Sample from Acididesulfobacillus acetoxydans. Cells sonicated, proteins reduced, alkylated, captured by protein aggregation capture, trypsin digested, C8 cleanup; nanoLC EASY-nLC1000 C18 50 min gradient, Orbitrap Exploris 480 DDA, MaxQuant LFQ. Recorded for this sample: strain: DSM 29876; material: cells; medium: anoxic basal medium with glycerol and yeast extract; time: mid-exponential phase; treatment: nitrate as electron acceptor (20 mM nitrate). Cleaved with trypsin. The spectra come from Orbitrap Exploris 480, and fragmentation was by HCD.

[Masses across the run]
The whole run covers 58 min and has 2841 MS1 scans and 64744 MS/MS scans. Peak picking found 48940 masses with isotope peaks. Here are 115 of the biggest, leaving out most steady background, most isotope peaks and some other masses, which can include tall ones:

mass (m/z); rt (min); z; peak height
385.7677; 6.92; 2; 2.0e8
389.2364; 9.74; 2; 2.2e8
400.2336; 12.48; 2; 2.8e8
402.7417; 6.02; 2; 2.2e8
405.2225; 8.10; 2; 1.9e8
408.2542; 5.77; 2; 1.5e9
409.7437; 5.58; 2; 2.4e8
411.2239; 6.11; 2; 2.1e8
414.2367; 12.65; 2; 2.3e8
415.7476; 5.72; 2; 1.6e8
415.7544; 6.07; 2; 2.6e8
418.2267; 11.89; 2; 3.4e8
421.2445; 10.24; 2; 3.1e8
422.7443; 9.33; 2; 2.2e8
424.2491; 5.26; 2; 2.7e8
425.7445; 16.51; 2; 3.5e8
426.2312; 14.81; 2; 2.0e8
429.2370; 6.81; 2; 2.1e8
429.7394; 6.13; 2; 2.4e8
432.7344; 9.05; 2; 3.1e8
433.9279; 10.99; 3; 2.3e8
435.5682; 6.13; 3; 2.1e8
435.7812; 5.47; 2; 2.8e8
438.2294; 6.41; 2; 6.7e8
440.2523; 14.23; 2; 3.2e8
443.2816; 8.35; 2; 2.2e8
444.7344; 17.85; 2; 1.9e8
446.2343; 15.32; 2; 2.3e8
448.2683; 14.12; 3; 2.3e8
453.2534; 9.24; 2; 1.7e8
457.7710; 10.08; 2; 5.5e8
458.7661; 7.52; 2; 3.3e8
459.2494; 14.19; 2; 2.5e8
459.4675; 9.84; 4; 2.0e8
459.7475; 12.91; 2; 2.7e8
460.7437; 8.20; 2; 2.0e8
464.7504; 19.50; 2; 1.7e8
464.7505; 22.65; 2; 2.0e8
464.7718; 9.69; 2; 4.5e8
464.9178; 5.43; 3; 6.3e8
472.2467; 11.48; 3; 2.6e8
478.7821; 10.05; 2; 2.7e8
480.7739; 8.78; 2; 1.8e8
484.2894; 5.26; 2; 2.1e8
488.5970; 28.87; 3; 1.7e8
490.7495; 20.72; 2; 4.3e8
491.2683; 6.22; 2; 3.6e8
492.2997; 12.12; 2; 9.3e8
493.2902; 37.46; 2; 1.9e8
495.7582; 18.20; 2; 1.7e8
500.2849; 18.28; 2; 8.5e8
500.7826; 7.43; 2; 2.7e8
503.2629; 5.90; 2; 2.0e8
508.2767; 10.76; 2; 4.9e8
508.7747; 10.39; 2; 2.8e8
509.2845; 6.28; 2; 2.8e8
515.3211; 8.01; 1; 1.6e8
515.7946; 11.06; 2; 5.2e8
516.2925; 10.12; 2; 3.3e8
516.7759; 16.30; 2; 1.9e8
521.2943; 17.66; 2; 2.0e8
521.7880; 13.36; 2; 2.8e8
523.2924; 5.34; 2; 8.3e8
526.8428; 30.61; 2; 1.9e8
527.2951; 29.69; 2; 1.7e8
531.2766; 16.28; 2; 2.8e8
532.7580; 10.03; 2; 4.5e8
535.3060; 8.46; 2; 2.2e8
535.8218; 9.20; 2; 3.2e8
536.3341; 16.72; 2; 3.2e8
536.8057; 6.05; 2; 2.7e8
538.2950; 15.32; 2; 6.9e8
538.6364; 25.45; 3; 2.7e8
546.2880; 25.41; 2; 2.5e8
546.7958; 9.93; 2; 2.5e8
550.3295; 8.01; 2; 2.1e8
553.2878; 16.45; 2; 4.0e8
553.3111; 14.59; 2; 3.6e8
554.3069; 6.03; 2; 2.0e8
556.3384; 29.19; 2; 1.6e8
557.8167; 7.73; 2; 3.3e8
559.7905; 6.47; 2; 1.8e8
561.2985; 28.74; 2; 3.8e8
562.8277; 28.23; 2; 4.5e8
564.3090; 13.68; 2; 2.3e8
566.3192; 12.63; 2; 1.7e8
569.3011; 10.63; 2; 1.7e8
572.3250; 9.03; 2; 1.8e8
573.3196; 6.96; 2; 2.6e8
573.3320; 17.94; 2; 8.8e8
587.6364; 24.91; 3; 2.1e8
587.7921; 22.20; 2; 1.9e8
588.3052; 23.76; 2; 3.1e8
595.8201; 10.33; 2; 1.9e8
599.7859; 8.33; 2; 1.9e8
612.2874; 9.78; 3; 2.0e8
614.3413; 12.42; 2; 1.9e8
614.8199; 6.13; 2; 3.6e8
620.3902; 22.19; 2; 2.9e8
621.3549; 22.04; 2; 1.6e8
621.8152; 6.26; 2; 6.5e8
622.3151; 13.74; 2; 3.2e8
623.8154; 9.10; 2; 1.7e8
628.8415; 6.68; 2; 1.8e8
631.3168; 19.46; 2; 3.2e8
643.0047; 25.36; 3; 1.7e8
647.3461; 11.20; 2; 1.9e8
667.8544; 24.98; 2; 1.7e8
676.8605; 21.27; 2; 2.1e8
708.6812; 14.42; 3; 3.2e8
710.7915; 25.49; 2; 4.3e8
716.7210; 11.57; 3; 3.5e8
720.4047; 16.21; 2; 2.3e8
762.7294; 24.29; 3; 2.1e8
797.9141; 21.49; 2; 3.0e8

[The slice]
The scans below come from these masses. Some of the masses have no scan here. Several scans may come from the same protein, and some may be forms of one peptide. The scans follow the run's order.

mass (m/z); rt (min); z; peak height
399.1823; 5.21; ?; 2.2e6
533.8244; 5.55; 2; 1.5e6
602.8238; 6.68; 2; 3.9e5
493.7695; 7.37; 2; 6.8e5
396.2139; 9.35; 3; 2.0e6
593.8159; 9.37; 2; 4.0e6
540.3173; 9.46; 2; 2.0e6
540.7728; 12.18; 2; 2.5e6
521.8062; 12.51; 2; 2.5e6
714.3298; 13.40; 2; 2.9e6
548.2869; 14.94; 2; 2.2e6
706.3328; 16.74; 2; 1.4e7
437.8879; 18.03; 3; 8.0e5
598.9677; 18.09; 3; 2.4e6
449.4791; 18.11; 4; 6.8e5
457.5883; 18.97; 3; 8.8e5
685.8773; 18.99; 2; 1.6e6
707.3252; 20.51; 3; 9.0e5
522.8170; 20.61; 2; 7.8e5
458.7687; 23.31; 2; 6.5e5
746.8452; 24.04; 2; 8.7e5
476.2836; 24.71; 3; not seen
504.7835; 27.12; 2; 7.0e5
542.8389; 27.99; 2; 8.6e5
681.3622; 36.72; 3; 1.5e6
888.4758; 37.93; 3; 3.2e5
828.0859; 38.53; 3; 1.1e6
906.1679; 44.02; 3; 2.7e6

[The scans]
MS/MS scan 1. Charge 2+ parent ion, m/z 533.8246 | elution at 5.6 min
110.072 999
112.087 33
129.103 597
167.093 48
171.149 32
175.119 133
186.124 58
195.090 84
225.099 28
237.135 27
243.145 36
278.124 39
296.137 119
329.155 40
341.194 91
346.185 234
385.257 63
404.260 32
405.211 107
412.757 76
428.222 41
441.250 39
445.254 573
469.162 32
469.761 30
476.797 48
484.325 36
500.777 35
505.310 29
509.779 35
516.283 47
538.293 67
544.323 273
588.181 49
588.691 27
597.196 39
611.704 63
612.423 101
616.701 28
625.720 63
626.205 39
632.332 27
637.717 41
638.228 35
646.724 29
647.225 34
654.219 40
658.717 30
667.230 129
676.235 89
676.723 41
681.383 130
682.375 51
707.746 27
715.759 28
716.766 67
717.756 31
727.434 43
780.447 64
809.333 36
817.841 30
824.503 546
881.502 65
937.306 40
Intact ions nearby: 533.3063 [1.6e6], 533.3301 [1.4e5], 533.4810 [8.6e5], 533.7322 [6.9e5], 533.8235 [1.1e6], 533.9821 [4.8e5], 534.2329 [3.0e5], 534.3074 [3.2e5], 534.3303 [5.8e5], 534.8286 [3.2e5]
Peak identities: 175.12 is y1, 385.26 is y3, 484.33 is y4, 612.42 is y5, 727.43 is y6, 824.50 is y7, 412.76 is y7++, 476.80 is y8++, 505.31 is y9++, 243.15 is b3, 682.38 is b7, 112.09 is imm. R-NH3
First choice: GGKPDKVPIR, 0.99

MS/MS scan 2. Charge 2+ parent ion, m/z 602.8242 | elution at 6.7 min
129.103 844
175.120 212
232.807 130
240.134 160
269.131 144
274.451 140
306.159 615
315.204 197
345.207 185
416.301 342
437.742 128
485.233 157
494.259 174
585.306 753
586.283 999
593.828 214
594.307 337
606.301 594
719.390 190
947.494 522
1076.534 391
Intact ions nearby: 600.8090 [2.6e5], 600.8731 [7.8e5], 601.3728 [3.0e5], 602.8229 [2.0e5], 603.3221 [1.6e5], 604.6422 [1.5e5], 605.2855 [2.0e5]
Peak identities: 175.12 is y1, 306.16 is y2, 606.30 is y5, 719.39 is y6, 947.49 is y8, 1076.53 is y9, 240.13 is b2-H2O, 594.31 is precursor-NH3++
First choice: KEEVIGKDMR, 0.99

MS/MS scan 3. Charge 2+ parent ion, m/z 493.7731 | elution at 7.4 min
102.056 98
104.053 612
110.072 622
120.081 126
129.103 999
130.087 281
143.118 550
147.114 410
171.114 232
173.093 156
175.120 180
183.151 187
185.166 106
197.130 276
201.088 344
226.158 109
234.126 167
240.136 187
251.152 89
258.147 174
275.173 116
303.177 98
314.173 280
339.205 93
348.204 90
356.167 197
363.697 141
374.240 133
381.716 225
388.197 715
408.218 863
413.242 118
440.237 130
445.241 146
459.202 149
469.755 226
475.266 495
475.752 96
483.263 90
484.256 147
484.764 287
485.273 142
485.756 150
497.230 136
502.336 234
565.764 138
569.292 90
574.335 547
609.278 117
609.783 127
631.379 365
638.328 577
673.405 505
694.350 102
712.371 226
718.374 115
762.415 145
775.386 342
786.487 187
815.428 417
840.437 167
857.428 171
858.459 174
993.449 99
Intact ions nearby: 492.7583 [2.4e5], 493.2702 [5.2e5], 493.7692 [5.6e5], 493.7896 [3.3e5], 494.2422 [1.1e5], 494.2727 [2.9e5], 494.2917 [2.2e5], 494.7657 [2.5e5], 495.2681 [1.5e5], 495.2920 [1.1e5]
Peak identities: 147.11 is y1, 275.17 is y2, 374.24 is y3, 502.34 is y4, 631.38 is y5, 762.42 is y6, 381.72 is y6++, 356.17 is b3, 712.37 is b6, 840.44 is b7, 129.10 is y1-H2O, 130.09 is y1-NH3, 258.15 is y2-NH3, 694.35 is b6-H2O, 197.13 is a2, 484.76 is precursor-H2O++, 485.27 is int. EKVQ, 102.06 is imm. E, 104.05 is imm. M
First choice: (pyro)-ELMEKVQK, 0.65

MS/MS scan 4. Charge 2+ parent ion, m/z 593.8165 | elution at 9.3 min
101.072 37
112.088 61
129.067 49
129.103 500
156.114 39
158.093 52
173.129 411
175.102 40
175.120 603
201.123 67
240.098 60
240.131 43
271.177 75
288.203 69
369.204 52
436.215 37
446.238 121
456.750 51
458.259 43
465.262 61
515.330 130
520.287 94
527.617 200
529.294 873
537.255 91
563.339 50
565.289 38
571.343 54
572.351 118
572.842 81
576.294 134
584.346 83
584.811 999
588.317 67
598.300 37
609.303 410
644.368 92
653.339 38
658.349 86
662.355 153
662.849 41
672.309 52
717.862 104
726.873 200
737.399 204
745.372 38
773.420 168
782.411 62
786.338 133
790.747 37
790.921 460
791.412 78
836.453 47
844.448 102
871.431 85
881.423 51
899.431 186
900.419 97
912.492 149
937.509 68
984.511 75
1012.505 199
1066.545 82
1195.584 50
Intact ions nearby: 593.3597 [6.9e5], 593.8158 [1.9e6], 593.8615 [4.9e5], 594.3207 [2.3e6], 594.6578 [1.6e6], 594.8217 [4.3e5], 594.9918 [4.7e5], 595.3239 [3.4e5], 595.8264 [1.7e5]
Peak identities: 175.12 is y1, 288.20 is y2, 515.33 is y4, 644.37 is y5, 773.42 is y6, 465.26 is y7++, 529.29 is y8++, 786.34 is b6, 899.43 is b7, 1012.51 is b8, 158.09 is y1-NH3, 271.18 is y2-NH3, 912.49 is y7-NH3, 456.75 is y7-NH3++, 520.29 is y8-H2O++, 240.10 is b2-H2O, 881.42 is b7-H2O, 871.43 is a7, 984.51 is a8, 584.81 is precursor-H2O++, 101.07 is imm. Q, 112.09 is imm. R-NH3
First choice: EQREENILR, 0.99
Likely also present: TVKEKEETVKYAAER (3+, m/z 594.32): 201.12 is b2, 446.24 is y4, 458.26 is b4, 609.30 is y5, 737.40 is y6, 844.45 is b7, 937.51 is y8

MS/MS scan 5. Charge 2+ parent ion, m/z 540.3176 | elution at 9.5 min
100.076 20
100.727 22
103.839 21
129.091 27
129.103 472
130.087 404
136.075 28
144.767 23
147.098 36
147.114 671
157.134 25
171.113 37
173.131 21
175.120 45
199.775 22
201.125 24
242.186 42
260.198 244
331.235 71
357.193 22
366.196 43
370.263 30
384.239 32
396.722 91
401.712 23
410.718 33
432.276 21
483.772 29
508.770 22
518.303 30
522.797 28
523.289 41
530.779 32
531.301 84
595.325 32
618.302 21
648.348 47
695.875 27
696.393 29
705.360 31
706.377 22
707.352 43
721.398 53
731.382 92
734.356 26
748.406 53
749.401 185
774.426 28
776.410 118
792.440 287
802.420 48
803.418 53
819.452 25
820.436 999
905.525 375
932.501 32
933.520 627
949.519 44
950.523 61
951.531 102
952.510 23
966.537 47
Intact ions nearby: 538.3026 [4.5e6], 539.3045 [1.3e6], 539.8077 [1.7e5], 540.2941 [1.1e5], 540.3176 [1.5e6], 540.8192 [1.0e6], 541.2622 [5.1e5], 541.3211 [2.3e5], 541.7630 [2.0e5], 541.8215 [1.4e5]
Peak identities: 147.11 is y1, 260.20 is y2, 331.24 is y3, 432.28 is y4, 696.39 is y6, 966.54 is y8, 483.77 is y8++, 384.24 is b3, 648.35 is b5, 749.40 is b6, 820.44 is b7, 410.72 is b7++, 933.52 is b8, 129.10 is y1-H2O, 130.09 is y1-NH3, 242.19 is y2-H2O, 949.52 is y8-NH3, 731.38 is b6-H2O, 366.20 is b6-H2O++, 802.42 is b7-H2O, 803.42 is b7-NH3, 401.71 is b7-H2O++, 721.40 is a6, 792.44 is a7, 905.53 is a8, 531.30 is precursor-H2O++, 136.08 is imm. Y
First choice: LNRYTTALK, 0.99

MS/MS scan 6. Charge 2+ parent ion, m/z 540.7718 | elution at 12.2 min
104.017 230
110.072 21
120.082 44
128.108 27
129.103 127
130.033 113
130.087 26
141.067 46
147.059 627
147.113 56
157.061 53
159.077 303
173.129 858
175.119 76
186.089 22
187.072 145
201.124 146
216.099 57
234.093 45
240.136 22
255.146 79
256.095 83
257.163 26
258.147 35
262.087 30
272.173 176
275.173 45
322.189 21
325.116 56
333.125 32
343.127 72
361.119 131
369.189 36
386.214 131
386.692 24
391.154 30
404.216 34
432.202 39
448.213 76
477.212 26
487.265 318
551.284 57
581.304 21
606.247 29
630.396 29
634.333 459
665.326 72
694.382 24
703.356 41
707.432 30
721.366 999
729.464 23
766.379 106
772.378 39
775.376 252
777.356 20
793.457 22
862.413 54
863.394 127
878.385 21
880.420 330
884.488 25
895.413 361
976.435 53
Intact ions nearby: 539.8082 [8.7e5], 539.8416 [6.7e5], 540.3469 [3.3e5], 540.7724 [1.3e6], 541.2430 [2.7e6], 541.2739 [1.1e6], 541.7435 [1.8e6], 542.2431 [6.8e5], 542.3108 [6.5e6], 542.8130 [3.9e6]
Peak identities: 147.11 is y1, 275.17 is y2, 404.22 is y3, 551.28 is y4, 665.33 is y5, 766.38 is y6, 880.42 is y7, 201.12 is b2, 129.10 is y1-H2O, 130.09 is y1-NH3, 257.16 is y2-H2O, 258.15 is y2-NH3, 862.41 is y7-H2O, 863.39 is y7-NH3, 432.20 is y7-NH3++, 173.13 is a2, 477.21 is int. NTNF, 120.08 is imm. F
First choice: SINTNFEQK, 0.99

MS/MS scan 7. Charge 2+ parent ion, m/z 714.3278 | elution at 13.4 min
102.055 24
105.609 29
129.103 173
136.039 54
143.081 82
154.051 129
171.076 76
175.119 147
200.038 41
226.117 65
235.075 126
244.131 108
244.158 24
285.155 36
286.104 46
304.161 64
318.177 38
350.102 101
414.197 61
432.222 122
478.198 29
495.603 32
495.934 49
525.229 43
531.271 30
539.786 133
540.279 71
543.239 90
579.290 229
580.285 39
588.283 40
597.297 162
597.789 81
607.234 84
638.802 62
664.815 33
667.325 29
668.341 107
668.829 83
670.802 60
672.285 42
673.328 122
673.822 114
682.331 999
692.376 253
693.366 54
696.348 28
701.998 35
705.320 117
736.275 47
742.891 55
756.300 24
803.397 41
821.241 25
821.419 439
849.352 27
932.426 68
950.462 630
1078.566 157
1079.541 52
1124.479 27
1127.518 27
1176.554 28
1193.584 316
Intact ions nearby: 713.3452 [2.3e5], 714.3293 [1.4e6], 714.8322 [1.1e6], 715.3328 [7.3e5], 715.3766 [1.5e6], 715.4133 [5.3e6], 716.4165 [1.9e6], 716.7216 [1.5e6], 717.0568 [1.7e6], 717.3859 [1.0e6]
Peak identities: 175.12 is y1, 304.16 is y2, 432.22 is y3, 579.29 is y4, 692.38 is y5, 821.42 is y6, 950.46 is y7, 1078.57 is y8, 539.79 is y8++, 1193.58 is y9, 597.30 is y9++, 670.80 is y10++, 235.08 is b2, 350.10 is b3, 478.20 is b4, 607.23 is b5, 736.28 is b6, 1124.48 is b9, 803.40 is y6-H2O, 531.27 is y8-NH3++, 1176.55 is y9-NH3, 588.28 is y9-H2O++, 171.08 is b2-CH4SO, 286.10 is b3-CH4SO, 414.20 is b4-CH4SO, 543.24 is b5-CH4SO, 672.29 is b6-CH4SO, 682.33 is precursor-CH4SO++, 705.32 is precursor-H2O++, 244.13 is int. DK, 102.06 is imm. E
First choice: SM(ox)DKEELFQER, 0.99

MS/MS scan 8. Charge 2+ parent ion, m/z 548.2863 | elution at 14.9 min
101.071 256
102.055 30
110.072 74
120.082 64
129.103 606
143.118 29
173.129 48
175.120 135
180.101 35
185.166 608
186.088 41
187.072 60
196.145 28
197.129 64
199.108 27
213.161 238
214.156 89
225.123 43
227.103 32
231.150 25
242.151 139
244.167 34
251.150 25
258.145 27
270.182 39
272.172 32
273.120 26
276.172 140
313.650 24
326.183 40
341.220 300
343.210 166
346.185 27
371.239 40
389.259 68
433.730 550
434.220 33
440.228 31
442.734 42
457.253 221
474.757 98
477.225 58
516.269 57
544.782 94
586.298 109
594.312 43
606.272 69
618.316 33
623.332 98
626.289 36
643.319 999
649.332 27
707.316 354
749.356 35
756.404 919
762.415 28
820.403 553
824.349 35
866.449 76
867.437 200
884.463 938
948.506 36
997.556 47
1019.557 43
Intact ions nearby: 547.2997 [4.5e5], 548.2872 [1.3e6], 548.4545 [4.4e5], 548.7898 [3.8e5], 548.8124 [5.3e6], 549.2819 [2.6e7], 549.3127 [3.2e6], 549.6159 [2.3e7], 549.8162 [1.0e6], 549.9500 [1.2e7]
Peak identities: 175.12 is y1, 346.19 is y3, 477.23 is y4, 606.27 is y5, 707.32 is y6, 820.40 is y7, 948.51 is y8, 474.76 is y8++, 276.17 is b2, 389.26 is b3, 371.24 is b3-H2O, 102.06 is imm. E, 120.08 is imm. F
First choice: FKITEMGNR, 0.99
Likely also present: VIQLGENPAR (2+, m/z 548.81): 213.16 is b2, 341.22 is b3, 343.21 is y3, 457.25 is y4, 586.30 is y5, 643.32 is y6, 756.40 is y7, 884.46 is y8

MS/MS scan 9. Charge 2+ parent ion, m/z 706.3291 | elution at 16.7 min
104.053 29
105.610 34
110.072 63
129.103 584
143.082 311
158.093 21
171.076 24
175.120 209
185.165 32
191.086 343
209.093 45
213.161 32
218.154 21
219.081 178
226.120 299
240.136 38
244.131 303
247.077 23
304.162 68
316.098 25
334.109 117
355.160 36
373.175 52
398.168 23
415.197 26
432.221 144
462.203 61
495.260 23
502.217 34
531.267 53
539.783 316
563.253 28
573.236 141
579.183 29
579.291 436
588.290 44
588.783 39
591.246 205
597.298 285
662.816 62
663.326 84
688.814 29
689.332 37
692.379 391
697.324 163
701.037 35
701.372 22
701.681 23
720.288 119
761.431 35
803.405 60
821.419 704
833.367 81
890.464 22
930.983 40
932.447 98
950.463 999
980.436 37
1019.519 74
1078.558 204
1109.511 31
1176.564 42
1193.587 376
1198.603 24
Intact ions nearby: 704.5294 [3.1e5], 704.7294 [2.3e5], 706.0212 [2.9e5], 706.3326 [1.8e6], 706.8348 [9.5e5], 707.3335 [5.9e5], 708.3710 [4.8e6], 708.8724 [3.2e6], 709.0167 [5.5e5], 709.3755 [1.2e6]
Against scan 7, this peptide measures about 16.00 Da lighter. Recurring here: scan 7's y4, y5, y6, y7, y8, y8++, y9 and y9++. Shifted by that mass: that scan's b2 to 219.08, b3 to 334.11, b4 to 462.20, b5 to 591.25, b6 to 720.29.
Peak identities: 175.12 is y1, 304.16 is y2, 432.22 is y3, 579.29 is y4, 692.38 is y5, 821.42 is y6, 950.46 is y7, 1078.56 is y8, 539.78 is y8++, 1193.59 is y9, 597.30 is y9++, 662.82 is y10++, 219.08 is b2, 334.11 is b3, 462.20 is b4, 591.25 is b5, 720.29 is b6, 833.37 is b7, 980.44 is b8, 158.09 is y1-NH3, 415.20 is y3-NH3, 803.41 is y6-H2O, 932.45 is y7-H2O, 531.27 is y8-NH3++, 1176.56 is y9-NH3, 588.29 is y9-H2O++, 588.78 is y9-NH3++, 316.10 is b3-H2O, 573.24 is b5-H2O, 191.09 is a2, 563.25 is a5, 697.32 is precursor-H2O++, 244.13 is int. DK, 247.08 is int. MD, 373.18 is int. DKE, 502.22 is int. DKEE, 104.05 is imm. M
First choice: SMDKEELFQER, 0.90

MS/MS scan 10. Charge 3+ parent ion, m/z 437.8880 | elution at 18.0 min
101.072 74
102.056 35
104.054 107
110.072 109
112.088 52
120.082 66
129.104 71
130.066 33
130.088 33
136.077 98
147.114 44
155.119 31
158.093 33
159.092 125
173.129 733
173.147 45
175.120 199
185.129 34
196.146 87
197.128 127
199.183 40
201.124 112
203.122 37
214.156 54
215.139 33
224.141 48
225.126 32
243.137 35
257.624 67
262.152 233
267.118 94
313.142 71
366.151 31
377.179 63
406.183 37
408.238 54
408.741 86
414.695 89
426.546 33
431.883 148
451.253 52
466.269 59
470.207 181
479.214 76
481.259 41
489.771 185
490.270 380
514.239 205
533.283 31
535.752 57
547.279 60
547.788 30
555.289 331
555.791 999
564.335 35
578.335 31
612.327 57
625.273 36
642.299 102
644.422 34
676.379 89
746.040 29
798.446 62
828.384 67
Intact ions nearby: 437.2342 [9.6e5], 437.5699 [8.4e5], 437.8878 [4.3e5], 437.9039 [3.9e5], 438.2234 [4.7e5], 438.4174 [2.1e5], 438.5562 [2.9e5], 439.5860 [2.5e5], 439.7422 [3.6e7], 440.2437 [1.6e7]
Peak identities: 175.12 is y1, 262.15 is y2, 377.18 is y3, 514.24 is y4, 257.62 is y4++, 642.30 is y5, 828.38 is y6, 414.70 is y6++, 479.21 is y7++, 535.75 is y8++, 158.09 is y1-NH3, 625.27 is y5-NH3, 313.14 is y5-NH3++, 406.18 is y6-NH3++, 470.21 is y7-H2O++, 224.14 is b2-H2O, 225.13 is b2-NH3, 466.27 is b4-H2O, 101.07 is a1, 214.16 is a2, 431.88 is precursor-H2O+++, 102.06 is imm. E, 110.07 is imm. H, 112.09 is imm. R-NH3, 159.09 is imm. W
First choice: QLLEWQHDSR, 0.99

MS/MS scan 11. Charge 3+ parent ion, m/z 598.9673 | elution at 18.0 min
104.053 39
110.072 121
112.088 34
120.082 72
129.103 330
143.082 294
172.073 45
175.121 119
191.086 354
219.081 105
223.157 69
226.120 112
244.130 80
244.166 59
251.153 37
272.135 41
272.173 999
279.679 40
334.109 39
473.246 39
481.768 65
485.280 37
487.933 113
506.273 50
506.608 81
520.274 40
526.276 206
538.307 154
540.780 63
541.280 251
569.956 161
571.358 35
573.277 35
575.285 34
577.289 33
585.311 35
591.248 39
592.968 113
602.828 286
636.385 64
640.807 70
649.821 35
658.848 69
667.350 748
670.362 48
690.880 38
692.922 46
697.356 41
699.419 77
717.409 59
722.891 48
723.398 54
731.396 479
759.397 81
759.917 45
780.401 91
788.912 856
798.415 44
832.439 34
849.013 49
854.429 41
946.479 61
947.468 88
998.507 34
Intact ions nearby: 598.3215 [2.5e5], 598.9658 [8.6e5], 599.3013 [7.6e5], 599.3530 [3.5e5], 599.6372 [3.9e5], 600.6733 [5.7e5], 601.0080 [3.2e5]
Relative to scan 9, this peptide measures about 383.24 Da heavier. Shared peaks include scan 9's b2, b3, b5 and y1. Moved by the same mass, divided by the ion's charge: that scan's y8++ to 731.40 (y11++ here), y9++ to 788.91 (y12++ here), y10++ to 854.43 (y13++ here).
Peak identities: 175.12 is y1, 279.68 is y4++, 481.77 is y7++, 538.31 is y8++, 602.83 is y9++, 667.35 is y10++, 731.40 is y11++, 487.93 is y11+++, 788.91 is y12++, 526.28 is y12+++, 854.43 is y13++, 569.96 is y13+++, 219.08 is b2, 334.11 is b3, 591.25 is b5, 272.14 is y2-NH3, 670.36 is y5-NH3, 722.89 is y11-NH3++, 780.40 is y12-NH3++, 191.09 is a2, 592.97 is precursor-H2O+++, 244.13 is int. DK, 104.05 is imm. M, 112.09 is imm. R-NH3, 120.08 is imm. F, 723.40 is y11-NH3++ isotope
First choice: SMDKEELFQERLNR, 0.99

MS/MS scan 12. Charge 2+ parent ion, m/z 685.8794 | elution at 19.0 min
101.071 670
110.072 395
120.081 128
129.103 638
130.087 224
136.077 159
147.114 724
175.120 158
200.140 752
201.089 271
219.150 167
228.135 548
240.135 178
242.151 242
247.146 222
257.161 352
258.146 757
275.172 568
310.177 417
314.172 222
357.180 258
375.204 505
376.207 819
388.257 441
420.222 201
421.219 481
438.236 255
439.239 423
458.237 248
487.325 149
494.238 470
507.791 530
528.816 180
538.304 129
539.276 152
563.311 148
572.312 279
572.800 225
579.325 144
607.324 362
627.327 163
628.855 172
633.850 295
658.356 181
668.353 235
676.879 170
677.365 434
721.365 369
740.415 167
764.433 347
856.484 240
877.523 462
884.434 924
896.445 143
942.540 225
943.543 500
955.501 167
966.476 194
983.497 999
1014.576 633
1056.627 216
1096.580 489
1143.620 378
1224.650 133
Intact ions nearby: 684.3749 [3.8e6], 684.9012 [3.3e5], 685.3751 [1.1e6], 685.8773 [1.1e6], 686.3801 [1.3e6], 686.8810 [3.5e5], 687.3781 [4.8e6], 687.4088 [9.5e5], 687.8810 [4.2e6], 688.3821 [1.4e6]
Peak identities: 147.11 is y1, 275.17 is y2, 388.26 is y3, 487.33 is y4, 764.43 is y6, 877.52 is y7, 1014.58 is y8, 507.79 is y8++, 1143.62 is y9, 572.31 is y9++, 628.86 is y10++, 228.14 is b2, 357.18 is b3, 494.24 is b4, 607.32 is b5, 721.37 is b6, 884.43 is b7, 983.50 is b8, 1096.58 is b9, 1224.65 is b10, 129.10 is y1-H2O, 130.09 is y1-NH3, 257.16 is y2-H2O, 258.15 is y2-NH3, 563.31 is y9-H2O++, 966.48 is b8-NH3, 200.14 is a2, 579.33 is a5, 955.50 is a8, 676.88 is precursor-H2O++, 677.37 is precursor-NH3++, 242.15 is int. IQ, 101.07 is imm. Q, 110.07 is imm. H, 136.08 is imm. Y
First choice: NLEHLNYVIQK, 0.99

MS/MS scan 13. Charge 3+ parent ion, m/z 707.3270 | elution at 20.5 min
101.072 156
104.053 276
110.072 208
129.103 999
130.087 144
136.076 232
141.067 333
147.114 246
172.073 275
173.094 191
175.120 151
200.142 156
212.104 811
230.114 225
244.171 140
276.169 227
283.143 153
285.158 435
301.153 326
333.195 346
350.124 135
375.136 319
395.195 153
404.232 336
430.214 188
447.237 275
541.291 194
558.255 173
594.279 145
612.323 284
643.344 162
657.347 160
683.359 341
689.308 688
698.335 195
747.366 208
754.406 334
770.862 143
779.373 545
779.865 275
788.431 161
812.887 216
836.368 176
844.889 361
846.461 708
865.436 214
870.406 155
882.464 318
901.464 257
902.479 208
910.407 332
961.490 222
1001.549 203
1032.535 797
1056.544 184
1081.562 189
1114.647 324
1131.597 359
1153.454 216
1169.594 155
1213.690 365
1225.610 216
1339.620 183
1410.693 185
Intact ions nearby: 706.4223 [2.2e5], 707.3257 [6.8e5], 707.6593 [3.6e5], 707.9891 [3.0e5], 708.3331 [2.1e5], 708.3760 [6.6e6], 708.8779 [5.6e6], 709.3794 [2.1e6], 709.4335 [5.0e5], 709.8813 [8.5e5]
Peak identities: 147.11 is y1, 404.23 is y3, 541.29 is y4, 612.32 is y5, 683.36 is y6, 754.41 is y7, 882.46 is y8, 1081.56 is y10, 1225.61 is y12, 1410.69 is y14, 779.37 is y15++, 844.89 is y16++, 910.41 is y17++, 230.11 is b3, 301.15 is b4, 129.10 is y1-H2O, 130.09 is y1-NH3, 200.14 is y2-H2O, 865.44 is y8-NH3, 747.37 is y15-CH4SO++, 770.86 is y15-NH3++, 812.89 is y16-CH4SO++, 836.37 is y16-NH3++, 141.07 is b2-H2O, 212.10 is b3-H2O, 283.14 is b4-H2O, 350.12 is int. MM(ox)A, 101.07 is imm. Q, 104.05 is imm. M, 110.07 is imm. H
First choice: GTAAMMM(ox)ANGSAQQAAAHWAK, 0.95

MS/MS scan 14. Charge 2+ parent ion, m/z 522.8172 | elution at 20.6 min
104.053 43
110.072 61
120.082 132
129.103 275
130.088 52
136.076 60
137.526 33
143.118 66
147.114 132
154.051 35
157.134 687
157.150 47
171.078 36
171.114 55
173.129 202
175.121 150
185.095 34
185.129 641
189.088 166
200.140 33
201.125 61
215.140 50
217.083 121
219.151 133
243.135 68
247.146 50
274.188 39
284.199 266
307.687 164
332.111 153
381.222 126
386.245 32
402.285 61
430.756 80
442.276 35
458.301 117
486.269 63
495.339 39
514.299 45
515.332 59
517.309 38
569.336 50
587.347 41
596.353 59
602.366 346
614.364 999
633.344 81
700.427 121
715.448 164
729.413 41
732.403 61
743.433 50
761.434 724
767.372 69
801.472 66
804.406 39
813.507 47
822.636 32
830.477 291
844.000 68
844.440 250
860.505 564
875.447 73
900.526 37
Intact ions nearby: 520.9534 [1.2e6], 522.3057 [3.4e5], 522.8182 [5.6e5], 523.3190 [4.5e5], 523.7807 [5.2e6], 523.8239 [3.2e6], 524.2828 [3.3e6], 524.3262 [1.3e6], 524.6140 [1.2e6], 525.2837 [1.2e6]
Peak identities: 147.11 is y1, 402.29 is y3, 517.31 is y4, 614.36 is y5, 307.69 is y5++, 761.43 is y6, 381.22 is y6++, 860.51 is y7, 430.76 is y7++, 185.13 is b2, 284.20 is b3, 129.10 is y1-H2O, 130.09 is y1-NH3, 596.35 is y5-H2O, 157.13 is a2, 514.30 is precursor-NH3++, 219.15 is int. VF-CO, 247.15 is int. VF, 120.08 is imm. F
First choice: AIVFPDRVK, 0.99

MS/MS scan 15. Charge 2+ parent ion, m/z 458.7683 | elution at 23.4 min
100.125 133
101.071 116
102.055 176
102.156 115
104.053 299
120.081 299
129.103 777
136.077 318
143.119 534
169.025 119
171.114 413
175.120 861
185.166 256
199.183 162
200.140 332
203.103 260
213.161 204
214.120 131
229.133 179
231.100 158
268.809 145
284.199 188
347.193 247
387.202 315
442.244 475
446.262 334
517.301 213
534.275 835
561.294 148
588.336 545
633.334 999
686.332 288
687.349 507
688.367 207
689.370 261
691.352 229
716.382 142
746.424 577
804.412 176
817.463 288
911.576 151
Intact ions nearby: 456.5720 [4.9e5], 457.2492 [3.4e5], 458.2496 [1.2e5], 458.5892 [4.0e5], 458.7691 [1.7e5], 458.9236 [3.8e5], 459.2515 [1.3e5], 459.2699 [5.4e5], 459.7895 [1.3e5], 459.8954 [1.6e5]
Peak identities: 175.12 is y1, 387.20 is y3, 534.28 is y4, 633.33 is y5, 746.42 is y6, 817.46 is y7, 171.11 is b2, 284.20 is b3, 143.12 is a2, 185.17 is int. IV-CO, 213.16 is int. IV, 120.08 is imm. F
First choice: VAIVFPDR, 0.99

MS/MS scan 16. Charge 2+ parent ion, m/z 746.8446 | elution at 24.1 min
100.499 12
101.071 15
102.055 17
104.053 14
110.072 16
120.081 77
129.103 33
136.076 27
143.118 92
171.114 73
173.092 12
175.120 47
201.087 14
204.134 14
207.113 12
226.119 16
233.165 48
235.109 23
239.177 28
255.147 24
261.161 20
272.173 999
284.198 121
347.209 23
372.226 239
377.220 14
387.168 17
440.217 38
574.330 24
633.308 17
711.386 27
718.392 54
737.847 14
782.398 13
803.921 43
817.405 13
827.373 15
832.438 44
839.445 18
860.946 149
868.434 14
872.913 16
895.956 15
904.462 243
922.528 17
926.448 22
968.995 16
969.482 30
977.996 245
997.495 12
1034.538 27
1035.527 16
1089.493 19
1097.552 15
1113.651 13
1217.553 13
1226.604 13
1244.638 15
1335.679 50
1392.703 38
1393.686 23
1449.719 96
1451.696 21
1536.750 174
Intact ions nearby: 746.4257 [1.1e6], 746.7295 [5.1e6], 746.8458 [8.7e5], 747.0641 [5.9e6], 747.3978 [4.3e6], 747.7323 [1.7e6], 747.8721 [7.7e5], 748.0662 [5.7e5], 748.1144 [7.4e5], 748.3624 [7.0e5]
Peak identities: 827.37 is y6, 1089.49 is y8, 1217.55 is y9, 129.10 is y1-H2O, 387.17 is b3-NH3, 101.07 is a1, 737.85 is precursor-H2O++, 102.06 is imm. E, 104.05 is imm. M, 120.08 is imm. F, 136.08 is imm. Y
First choice: QFQYVEQEYMK, 0.90

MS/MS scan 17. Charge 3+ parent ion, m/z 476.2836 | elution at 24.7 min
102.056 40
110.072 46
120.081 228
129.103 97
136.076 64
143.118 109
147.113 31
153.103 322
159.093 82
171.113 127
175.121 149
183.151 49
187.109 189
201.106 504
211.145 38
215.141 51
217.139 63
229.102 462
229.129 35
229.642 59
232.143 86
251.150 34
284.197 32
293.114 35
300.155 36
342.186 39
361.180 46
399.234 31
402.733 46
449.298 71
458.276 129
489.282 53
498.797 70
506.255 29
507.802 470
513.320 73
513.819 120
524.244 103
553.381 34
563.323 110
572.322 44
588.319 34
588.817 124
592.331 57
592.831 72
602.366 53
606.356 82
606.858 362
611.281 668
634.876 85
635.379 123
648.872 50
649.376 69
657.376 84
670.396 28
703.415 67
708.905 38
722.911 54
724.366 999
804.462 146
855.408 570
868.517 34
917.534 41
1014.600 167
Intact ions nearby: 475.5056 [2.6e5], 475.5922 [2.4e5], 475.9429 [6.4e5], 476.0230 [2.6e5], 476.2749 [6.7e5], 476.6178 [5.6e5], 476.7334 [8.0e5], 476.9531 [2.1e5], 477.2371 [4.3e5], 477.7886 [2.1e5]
Peak identities: 175.12 is y1, 361.18 is y3, 489.28 is y4, 602.37 is y5, 703.42 is y6, 804.46 is y7, 402.73 is y7++, 917.53 is y8, 1014.60 is y9, 507.80 is y9++, 572.32 is y10++, 657.38 is y12++, 171.11 is b2, 284.20 is b3, 498.80 is y9-H2O++, 563.32 is y10-H2O++, 648.87 is y12-NH3++, 153.10 is b2-H2O, 143.12 is a2, 300.16 is int. GLE, 102.06 is imm. E, 649.38 is y12-NH3++ isotope
First choice: LGLEPLTTLKADR, 0.99

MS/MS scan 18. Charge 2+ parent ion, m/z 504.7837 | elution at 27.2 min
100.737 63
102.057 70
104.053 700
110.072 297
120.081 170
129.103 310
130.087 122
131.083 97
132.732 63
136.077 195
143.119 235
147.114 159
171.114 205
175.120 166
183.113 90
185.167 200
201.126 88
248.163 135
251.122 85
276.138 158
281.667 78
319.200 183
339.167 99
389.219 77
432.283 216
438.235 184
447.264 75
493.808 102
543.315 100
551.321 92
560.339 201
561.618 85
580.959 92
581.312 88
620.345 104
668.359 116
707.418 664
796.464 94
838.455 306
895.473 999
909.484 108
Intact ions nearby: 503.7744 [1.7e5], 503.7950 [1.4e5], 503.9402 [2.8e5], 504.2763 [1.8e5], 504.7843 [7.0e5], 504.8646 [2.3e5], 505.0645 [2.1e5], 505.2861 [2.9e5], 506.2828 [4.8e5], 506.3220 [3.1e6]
Peak identities: 147.11 is y1, 248.16 is y2, 319.20 is y3, 432.28 is y4, 560.34 is y5, 707.42 is y6, 838.46 is y7, 895.47 is y8, 171.11 is b2, 129.10 is y1-H2O, 130.09 is y1-NH3, 543.32 is y5-NH3, 143.12 is a2, 276.14 is int. FQ, 389.22 is int. FQL, 104.05 is imm. M, 120.08 is imm. F
First choice: LGMFQLATK, 0.99

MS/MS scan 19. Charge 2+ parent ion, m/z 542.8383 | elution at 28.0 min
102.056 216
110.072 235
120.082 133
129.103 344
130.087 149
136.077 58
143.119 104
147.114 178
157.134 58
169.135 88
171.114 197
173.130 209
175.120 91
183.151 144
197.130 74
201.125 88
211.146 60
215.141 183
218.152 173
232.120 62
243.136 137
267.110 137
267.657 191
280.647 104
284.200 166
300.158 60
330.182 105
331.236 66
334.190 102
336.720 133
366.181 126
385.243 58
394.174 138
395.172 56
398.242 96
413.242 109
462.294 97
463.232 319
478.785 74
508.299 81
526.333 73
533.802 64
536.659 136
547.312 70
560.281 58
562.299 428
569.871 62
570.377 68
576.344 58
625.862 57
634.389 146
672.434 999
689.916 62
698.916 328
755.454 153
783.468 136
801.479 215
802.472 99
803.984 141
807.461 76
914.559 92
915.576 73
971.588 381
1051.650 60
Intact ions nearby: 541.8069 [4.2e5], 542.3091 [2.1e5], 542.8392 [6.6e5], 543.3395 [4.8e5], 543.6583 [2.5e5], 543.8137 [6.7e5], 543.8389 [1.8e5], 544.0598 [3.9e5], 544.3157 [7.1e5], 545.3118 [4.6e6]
Relative to scan 17, the neutral mass is about 342.17 Da lighter. Shared peaks include scan 17's b2 and b3. Shifted by that mass, divided by the ion's charge: scan 17's y4 to 147.11 (y1 here), y7 to 462.29 (y4 here), y9 to 672.43 (y6 here), y9++ to 336.72 (y6++ here).
Peak identities: 147.11 is y1, 462.29 is y4, 672.43 is y6, 336.72 is y6++, 801.48 is y7, 914.56 is y8, 971.59 is y9, 171.11 is b2, 284.20 is b3, 413.24 is b4, 129.10 is y1-H2O, 130.09 is y1-NH3, 783.47 is y7-H2O, 807.46 is b8-H2O, 143.12 is a2, 300.16 is int. GLE, 102.06 is imm. E
First choice: LGLEPLTTLK, 0.99

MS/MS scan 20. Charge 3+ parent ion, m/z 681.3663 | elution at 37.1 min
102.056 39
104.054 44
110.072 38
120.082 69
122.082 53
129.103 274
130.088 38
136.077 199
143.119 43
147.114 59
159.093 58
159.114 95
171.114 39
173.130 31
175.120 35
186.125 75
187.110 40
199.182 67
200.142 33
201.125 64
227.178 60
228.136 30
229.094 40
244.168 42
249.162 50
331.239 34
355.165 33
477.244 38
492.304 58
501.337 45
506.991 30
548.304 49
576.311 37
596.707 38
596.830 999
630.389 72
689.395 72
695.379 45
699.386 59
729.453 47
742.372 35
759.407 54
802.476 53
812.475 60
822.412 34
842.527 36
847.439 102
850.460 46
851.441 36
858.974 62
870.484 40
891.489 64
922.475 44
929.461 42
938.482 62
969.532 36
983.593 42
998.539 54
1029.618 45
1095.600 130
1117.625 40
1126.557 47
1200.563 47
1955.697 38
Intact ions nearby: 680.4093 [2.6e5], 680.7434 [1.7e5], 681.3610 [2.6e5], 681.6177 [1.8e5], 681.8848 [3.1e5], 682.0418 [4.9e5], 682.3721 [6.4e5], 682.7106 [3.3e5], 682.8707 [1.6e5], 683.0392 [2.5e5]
Peak identities: 147.11 is y1, 331.24 is y3, 501.34 is y5, 630.39 is y6, 729.45 is y7, 842.53 is y8, 759.41 is b6, 922.48 is b7, 1200.56 is b9, 129.10 is y1-H2O, 130.09 is y1-NH3, 742.37 is b6-NH3, 847.44 is b14-H2O++, 249.16 is a2, 102.06 is imm. E, 136.08 is imm. Y
First choice: YLKPQEYYDLVEGIALK, 0.99

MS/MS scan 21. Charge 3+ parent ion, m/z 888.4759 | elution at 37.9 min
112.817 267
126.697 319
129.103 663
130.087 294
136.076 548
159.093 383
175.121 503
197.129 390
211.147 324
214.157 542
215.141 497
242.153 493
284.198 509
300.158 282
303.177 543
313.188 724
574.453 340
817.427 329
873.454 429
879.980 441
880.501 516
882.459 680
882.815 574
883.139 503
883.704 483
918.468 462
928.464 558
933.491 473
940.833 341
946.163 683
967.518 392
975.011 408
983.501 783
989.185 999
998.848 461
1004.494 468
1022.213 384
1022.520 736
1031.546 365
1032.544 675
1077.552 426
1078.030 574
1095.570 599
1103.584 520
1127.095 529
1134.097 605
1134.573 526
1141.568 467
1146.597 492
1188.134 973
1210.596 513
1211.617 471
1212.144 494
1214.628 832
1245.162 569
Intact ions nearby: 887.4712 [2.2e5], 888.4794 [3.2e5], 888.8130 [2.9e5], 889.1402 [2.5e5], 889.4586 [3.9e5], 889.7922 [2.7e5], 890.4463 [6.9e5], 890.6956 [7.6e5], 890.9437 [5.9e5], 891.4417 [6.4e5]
Peak identities: 175.12 is y1, 303.18 is y2, 1004.49 is y8, 1214.63 is y10, 1211.62 is y21++, 242.15 is b2, 313.19 is b3, 1031.55 is b18++, 1245.16 is b22++, 933.49 is b9-H2O, 1022.52 is b18-H2O++, 214.16 is a2, 882.46 is precursor-H2O+++, 882.82 is precursor-NH3+++, 284.20 is int. IAV, 300.16 is int. IAD, 136.08 is imm. Y, 159.09 is imm. W
First choice: QIAVFTGYAKEIQPLSWEIADQR, 0.90

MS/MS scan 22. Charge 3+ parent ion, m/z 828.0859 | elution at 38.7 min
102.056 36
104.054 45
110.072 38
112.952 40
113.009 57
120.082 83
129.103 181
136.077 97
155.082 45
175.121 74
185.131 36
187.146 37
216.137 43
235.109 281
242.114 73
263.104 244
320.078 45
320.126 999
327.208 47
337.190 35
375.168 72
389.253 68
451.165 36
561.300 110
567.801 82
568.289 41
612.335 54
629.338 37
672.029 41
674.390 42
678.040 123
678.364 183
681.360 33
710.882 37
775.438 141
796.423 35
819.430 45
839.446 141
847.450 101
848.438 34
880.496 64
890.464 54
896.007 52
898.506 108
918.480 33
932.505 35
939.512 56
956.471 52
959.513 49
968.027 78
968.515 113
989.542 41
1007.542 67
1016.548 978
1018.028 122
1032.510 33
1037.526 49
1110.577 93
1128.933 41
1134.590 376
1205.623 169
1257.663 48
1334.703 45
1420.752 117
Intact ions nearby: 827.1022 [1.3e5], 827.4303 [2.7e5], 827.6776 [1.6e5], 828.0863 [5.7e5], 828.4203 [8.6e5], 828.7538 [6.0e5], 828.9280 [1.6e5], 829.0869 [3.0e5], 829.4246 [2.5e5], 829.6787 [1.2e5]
Peak identities: 175.12 is y1, 389.25 is y3, 561.30 is y5, 674.39 is y6, 775.44 is y7, 890.46 is y8, 1037.53 is y9, 1134.59 is y10, 567.80 is y10++, 1205.62 is y11, 1420.75 is y13, 710.88 is y13++, 839.45 is y16++, 896.01 is y17++, 939.51 is y18++, 968.03 is y19++, 1016.55 is y20++, 1110.58 is y22++, 263.10 is b2, 320.13 is b3, 451.17 is b4, 959.51 is y19-NH3++, 1007.54 is y20-H2O++, 235.11 is a2, 155.08 is int. PG, 216.14 is int. SK, 242.11 is int. PGS, 104.05 is imm. M, 120.08 is imm. F
First choice: DFGMPGSISGISKAPFDTLGDTLR, 0.99

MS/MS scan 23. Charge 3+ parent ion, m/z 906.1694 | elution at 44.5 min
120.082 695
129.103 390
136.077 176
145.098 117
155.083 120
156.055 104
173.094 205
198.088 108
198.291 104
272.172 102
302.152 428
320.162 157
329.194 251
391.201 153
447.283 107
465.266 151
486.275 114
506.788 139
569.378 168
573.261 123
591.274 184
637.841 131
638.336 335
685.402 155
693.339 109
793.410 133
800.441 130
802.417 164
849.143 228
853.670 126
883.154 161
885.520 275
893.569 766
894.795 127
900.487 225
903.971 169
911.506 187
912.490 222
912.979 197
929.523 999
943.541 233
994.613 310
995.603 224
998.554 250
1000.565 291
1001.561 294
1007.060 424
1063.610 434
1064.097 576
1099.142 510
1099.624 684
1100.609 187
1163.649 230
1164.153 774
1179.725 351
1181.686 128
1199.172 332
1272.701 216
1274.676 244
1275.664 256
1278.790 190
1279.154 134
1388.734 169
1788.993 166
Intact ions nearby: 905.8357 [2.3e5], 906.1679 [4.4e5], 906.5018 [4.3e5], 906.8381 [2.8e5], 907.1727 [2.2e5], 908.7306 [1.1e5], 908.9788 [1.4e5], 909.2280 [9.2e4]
Peak identities: 272.17 is y2, 569.38 is y5, 893.57 is y8, 447.28 is y8++, 994.61 is y9, 1179.73 is y11, 1278.79 is y12, 885.52 is y16++, 1007.06 is y18++, 1063.61 is y19++, 1099.14 is y20++, 1163.65 is y21++, 1199.17 is y22++, 1272.70 is y23++, 173.09 is b2, 320.16 is b3, 391.20 is b4, 591.27 is b6, 998.55 is y18-NH3++, 155.08 is b2-H2O, 302.15 is b3-H2O, 573.26 is b6-H2O, 145.10 is a2, 900.49 is precursor-NH3+++, 120.08 is imm. F, 136.08 is imm. Y
First choice: ATFAEALQDAEKYVGKTPNILALPR, 0.99

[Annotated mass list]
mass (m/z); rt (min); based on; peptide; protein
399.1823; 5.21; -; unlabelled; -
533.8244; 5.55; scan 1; GGKPDKVPIR; Uroporphyrinogen decarboxylase (A0A8S0XW31)
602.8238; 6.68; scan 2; KEEVIGKDMR; HTH-type transcriptional regulatory protein TyrR (A0A8S0WX87)
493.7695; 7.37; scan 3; (pyro)-ELMEKVQK (uncertain); GTP diphosphokinase (A0A8S0XXG4), if the peptide is right
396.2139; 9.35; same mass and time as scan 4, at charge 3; EQREENILR; GTP diphosphokinase (A0A8S0XXG4)
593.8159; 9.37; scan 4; EQREENILR; GTP diphosphokinase (A0A8S0XXG4)
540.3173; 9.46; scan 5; LNRYTTALK; Uroporphyrinogen decarboxylase (A0A8S0XW31)
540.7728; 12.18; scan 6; SINTNFEQK; GTP diphosphokinase (A0A8S0XXG4)
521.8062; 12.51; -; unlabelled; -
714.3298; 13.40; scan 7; SM(ox)DKEELFQER; Uroporphyrinogen decarboxylase (A0A8S0XW31)
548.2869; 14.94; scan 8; FKITEMGNR; Ribosomal RNA small subunit methyltransferase E (A0A8S0X285)
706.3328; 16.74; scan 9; SMDKEELFQER; Uroporphyrinogen decarboxylase (A0A8S0XW31)
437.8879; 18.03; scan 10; QLLEWQHDSR; GTP diphosphokinase (A0A8S0XXG4)
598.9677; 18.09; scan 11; SMDKEELFQERLNR; Uroporphyrinogen decarboxylase (A0A8S0XW31)
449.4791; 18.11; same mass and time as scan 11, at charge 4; SMDKEELFQERLNR; Uroporphyrinogen decarboxylase (A0A8S0XW31)
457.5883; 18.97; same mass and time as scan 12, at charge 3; NLEHLNYVIQK; GTP diphosphokinase (A0A8S0XXG4)
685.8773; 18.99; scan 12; NLEHLNYVIQK; GTP diphosphokinase (A0A8S0XXG4)
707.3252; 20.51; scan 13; GTAAMMM(ox)ANGSAQQAAAHWAK; Uroporphyrinogen decarboxylase (A0A8S0XW31)
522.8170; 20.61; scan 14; AIVFPDRVK; LarA-like N-terminal domain-containing protein (A0A8S0XB46)
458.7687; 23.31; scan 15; VAIVFPDR; LarA-like N-terminal domain-containing protein (A0A8S0XB46)
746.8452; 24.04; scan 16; QFQYVEQEYMK; Uroporphyrinogen decarboxylase (A0A8S0XW31)
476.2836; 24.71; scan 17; LGLEPLTTLKADR; GTP diphosphokinase (A0A8S0XXG4)
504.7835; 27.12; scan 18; LGMFQLATK; HTH-type transcriptional regulatory protein TyrR (A0A8S0WX87)
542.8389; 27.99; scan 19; LGLEPLTTLK; GTP diphosphokinase (A0A8S0XXG4)
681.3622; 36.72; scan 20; YLKPQEYYDLVEGIALK; GTP diphosphokinase (A0A8S0XXG4)
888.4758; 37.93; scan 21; QIAVFTGYAKEIQPLSWEIADQR; LarA-like N-terminal domain-containing protein (A0A8S0XB46)
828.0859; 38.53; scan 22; DFGMPGSISGISKAPFDTLGDTLR; Uroporphyrinogen decarboxylase (A0A8S0XW31)
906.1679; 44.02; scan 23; ATFAEALQDAEKYVGKTPNILALPR; LarA-like N-terminal domain-containing protein (A0A8S0XB46)

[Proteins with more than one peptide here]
- Scans 1, 5, 7, 9, 11, 13, 16 and 22: 7 peptides of Uroporphyrinogen decarboxylase (DEACI_1430, A0A8S0XW31). These scans cover residues 2-31, 104-114 and 156-200 of its 391 residues.
- Scans 2 and 18: 2 peptides of HTH-type transcriptional regulatory protein TyrR (DEACI_1464, A0A8S0WX87). These scans cover residues 70-79 and 262-270 of its 488 residues.
- Scans 4, 6, 10, 12, 17, 19 and 20: 7 peptides of GTP diphosphokinase (DEACI_2374, A0A8S0XXG4). These scans cover residues 188-204, 346-354, 360-369, 477-485, 497-509 and 695-705 of its 722 residues. Scan 3 may belong here too.
- Scans 14, 15, 21 and 23: 4 peptides of LarA-like N-terminal domain-containing protein (DEACI_0069, A0A8S0XB46). These scans cover residues 66-75, 261-283 and 439-463 of its 479 residues.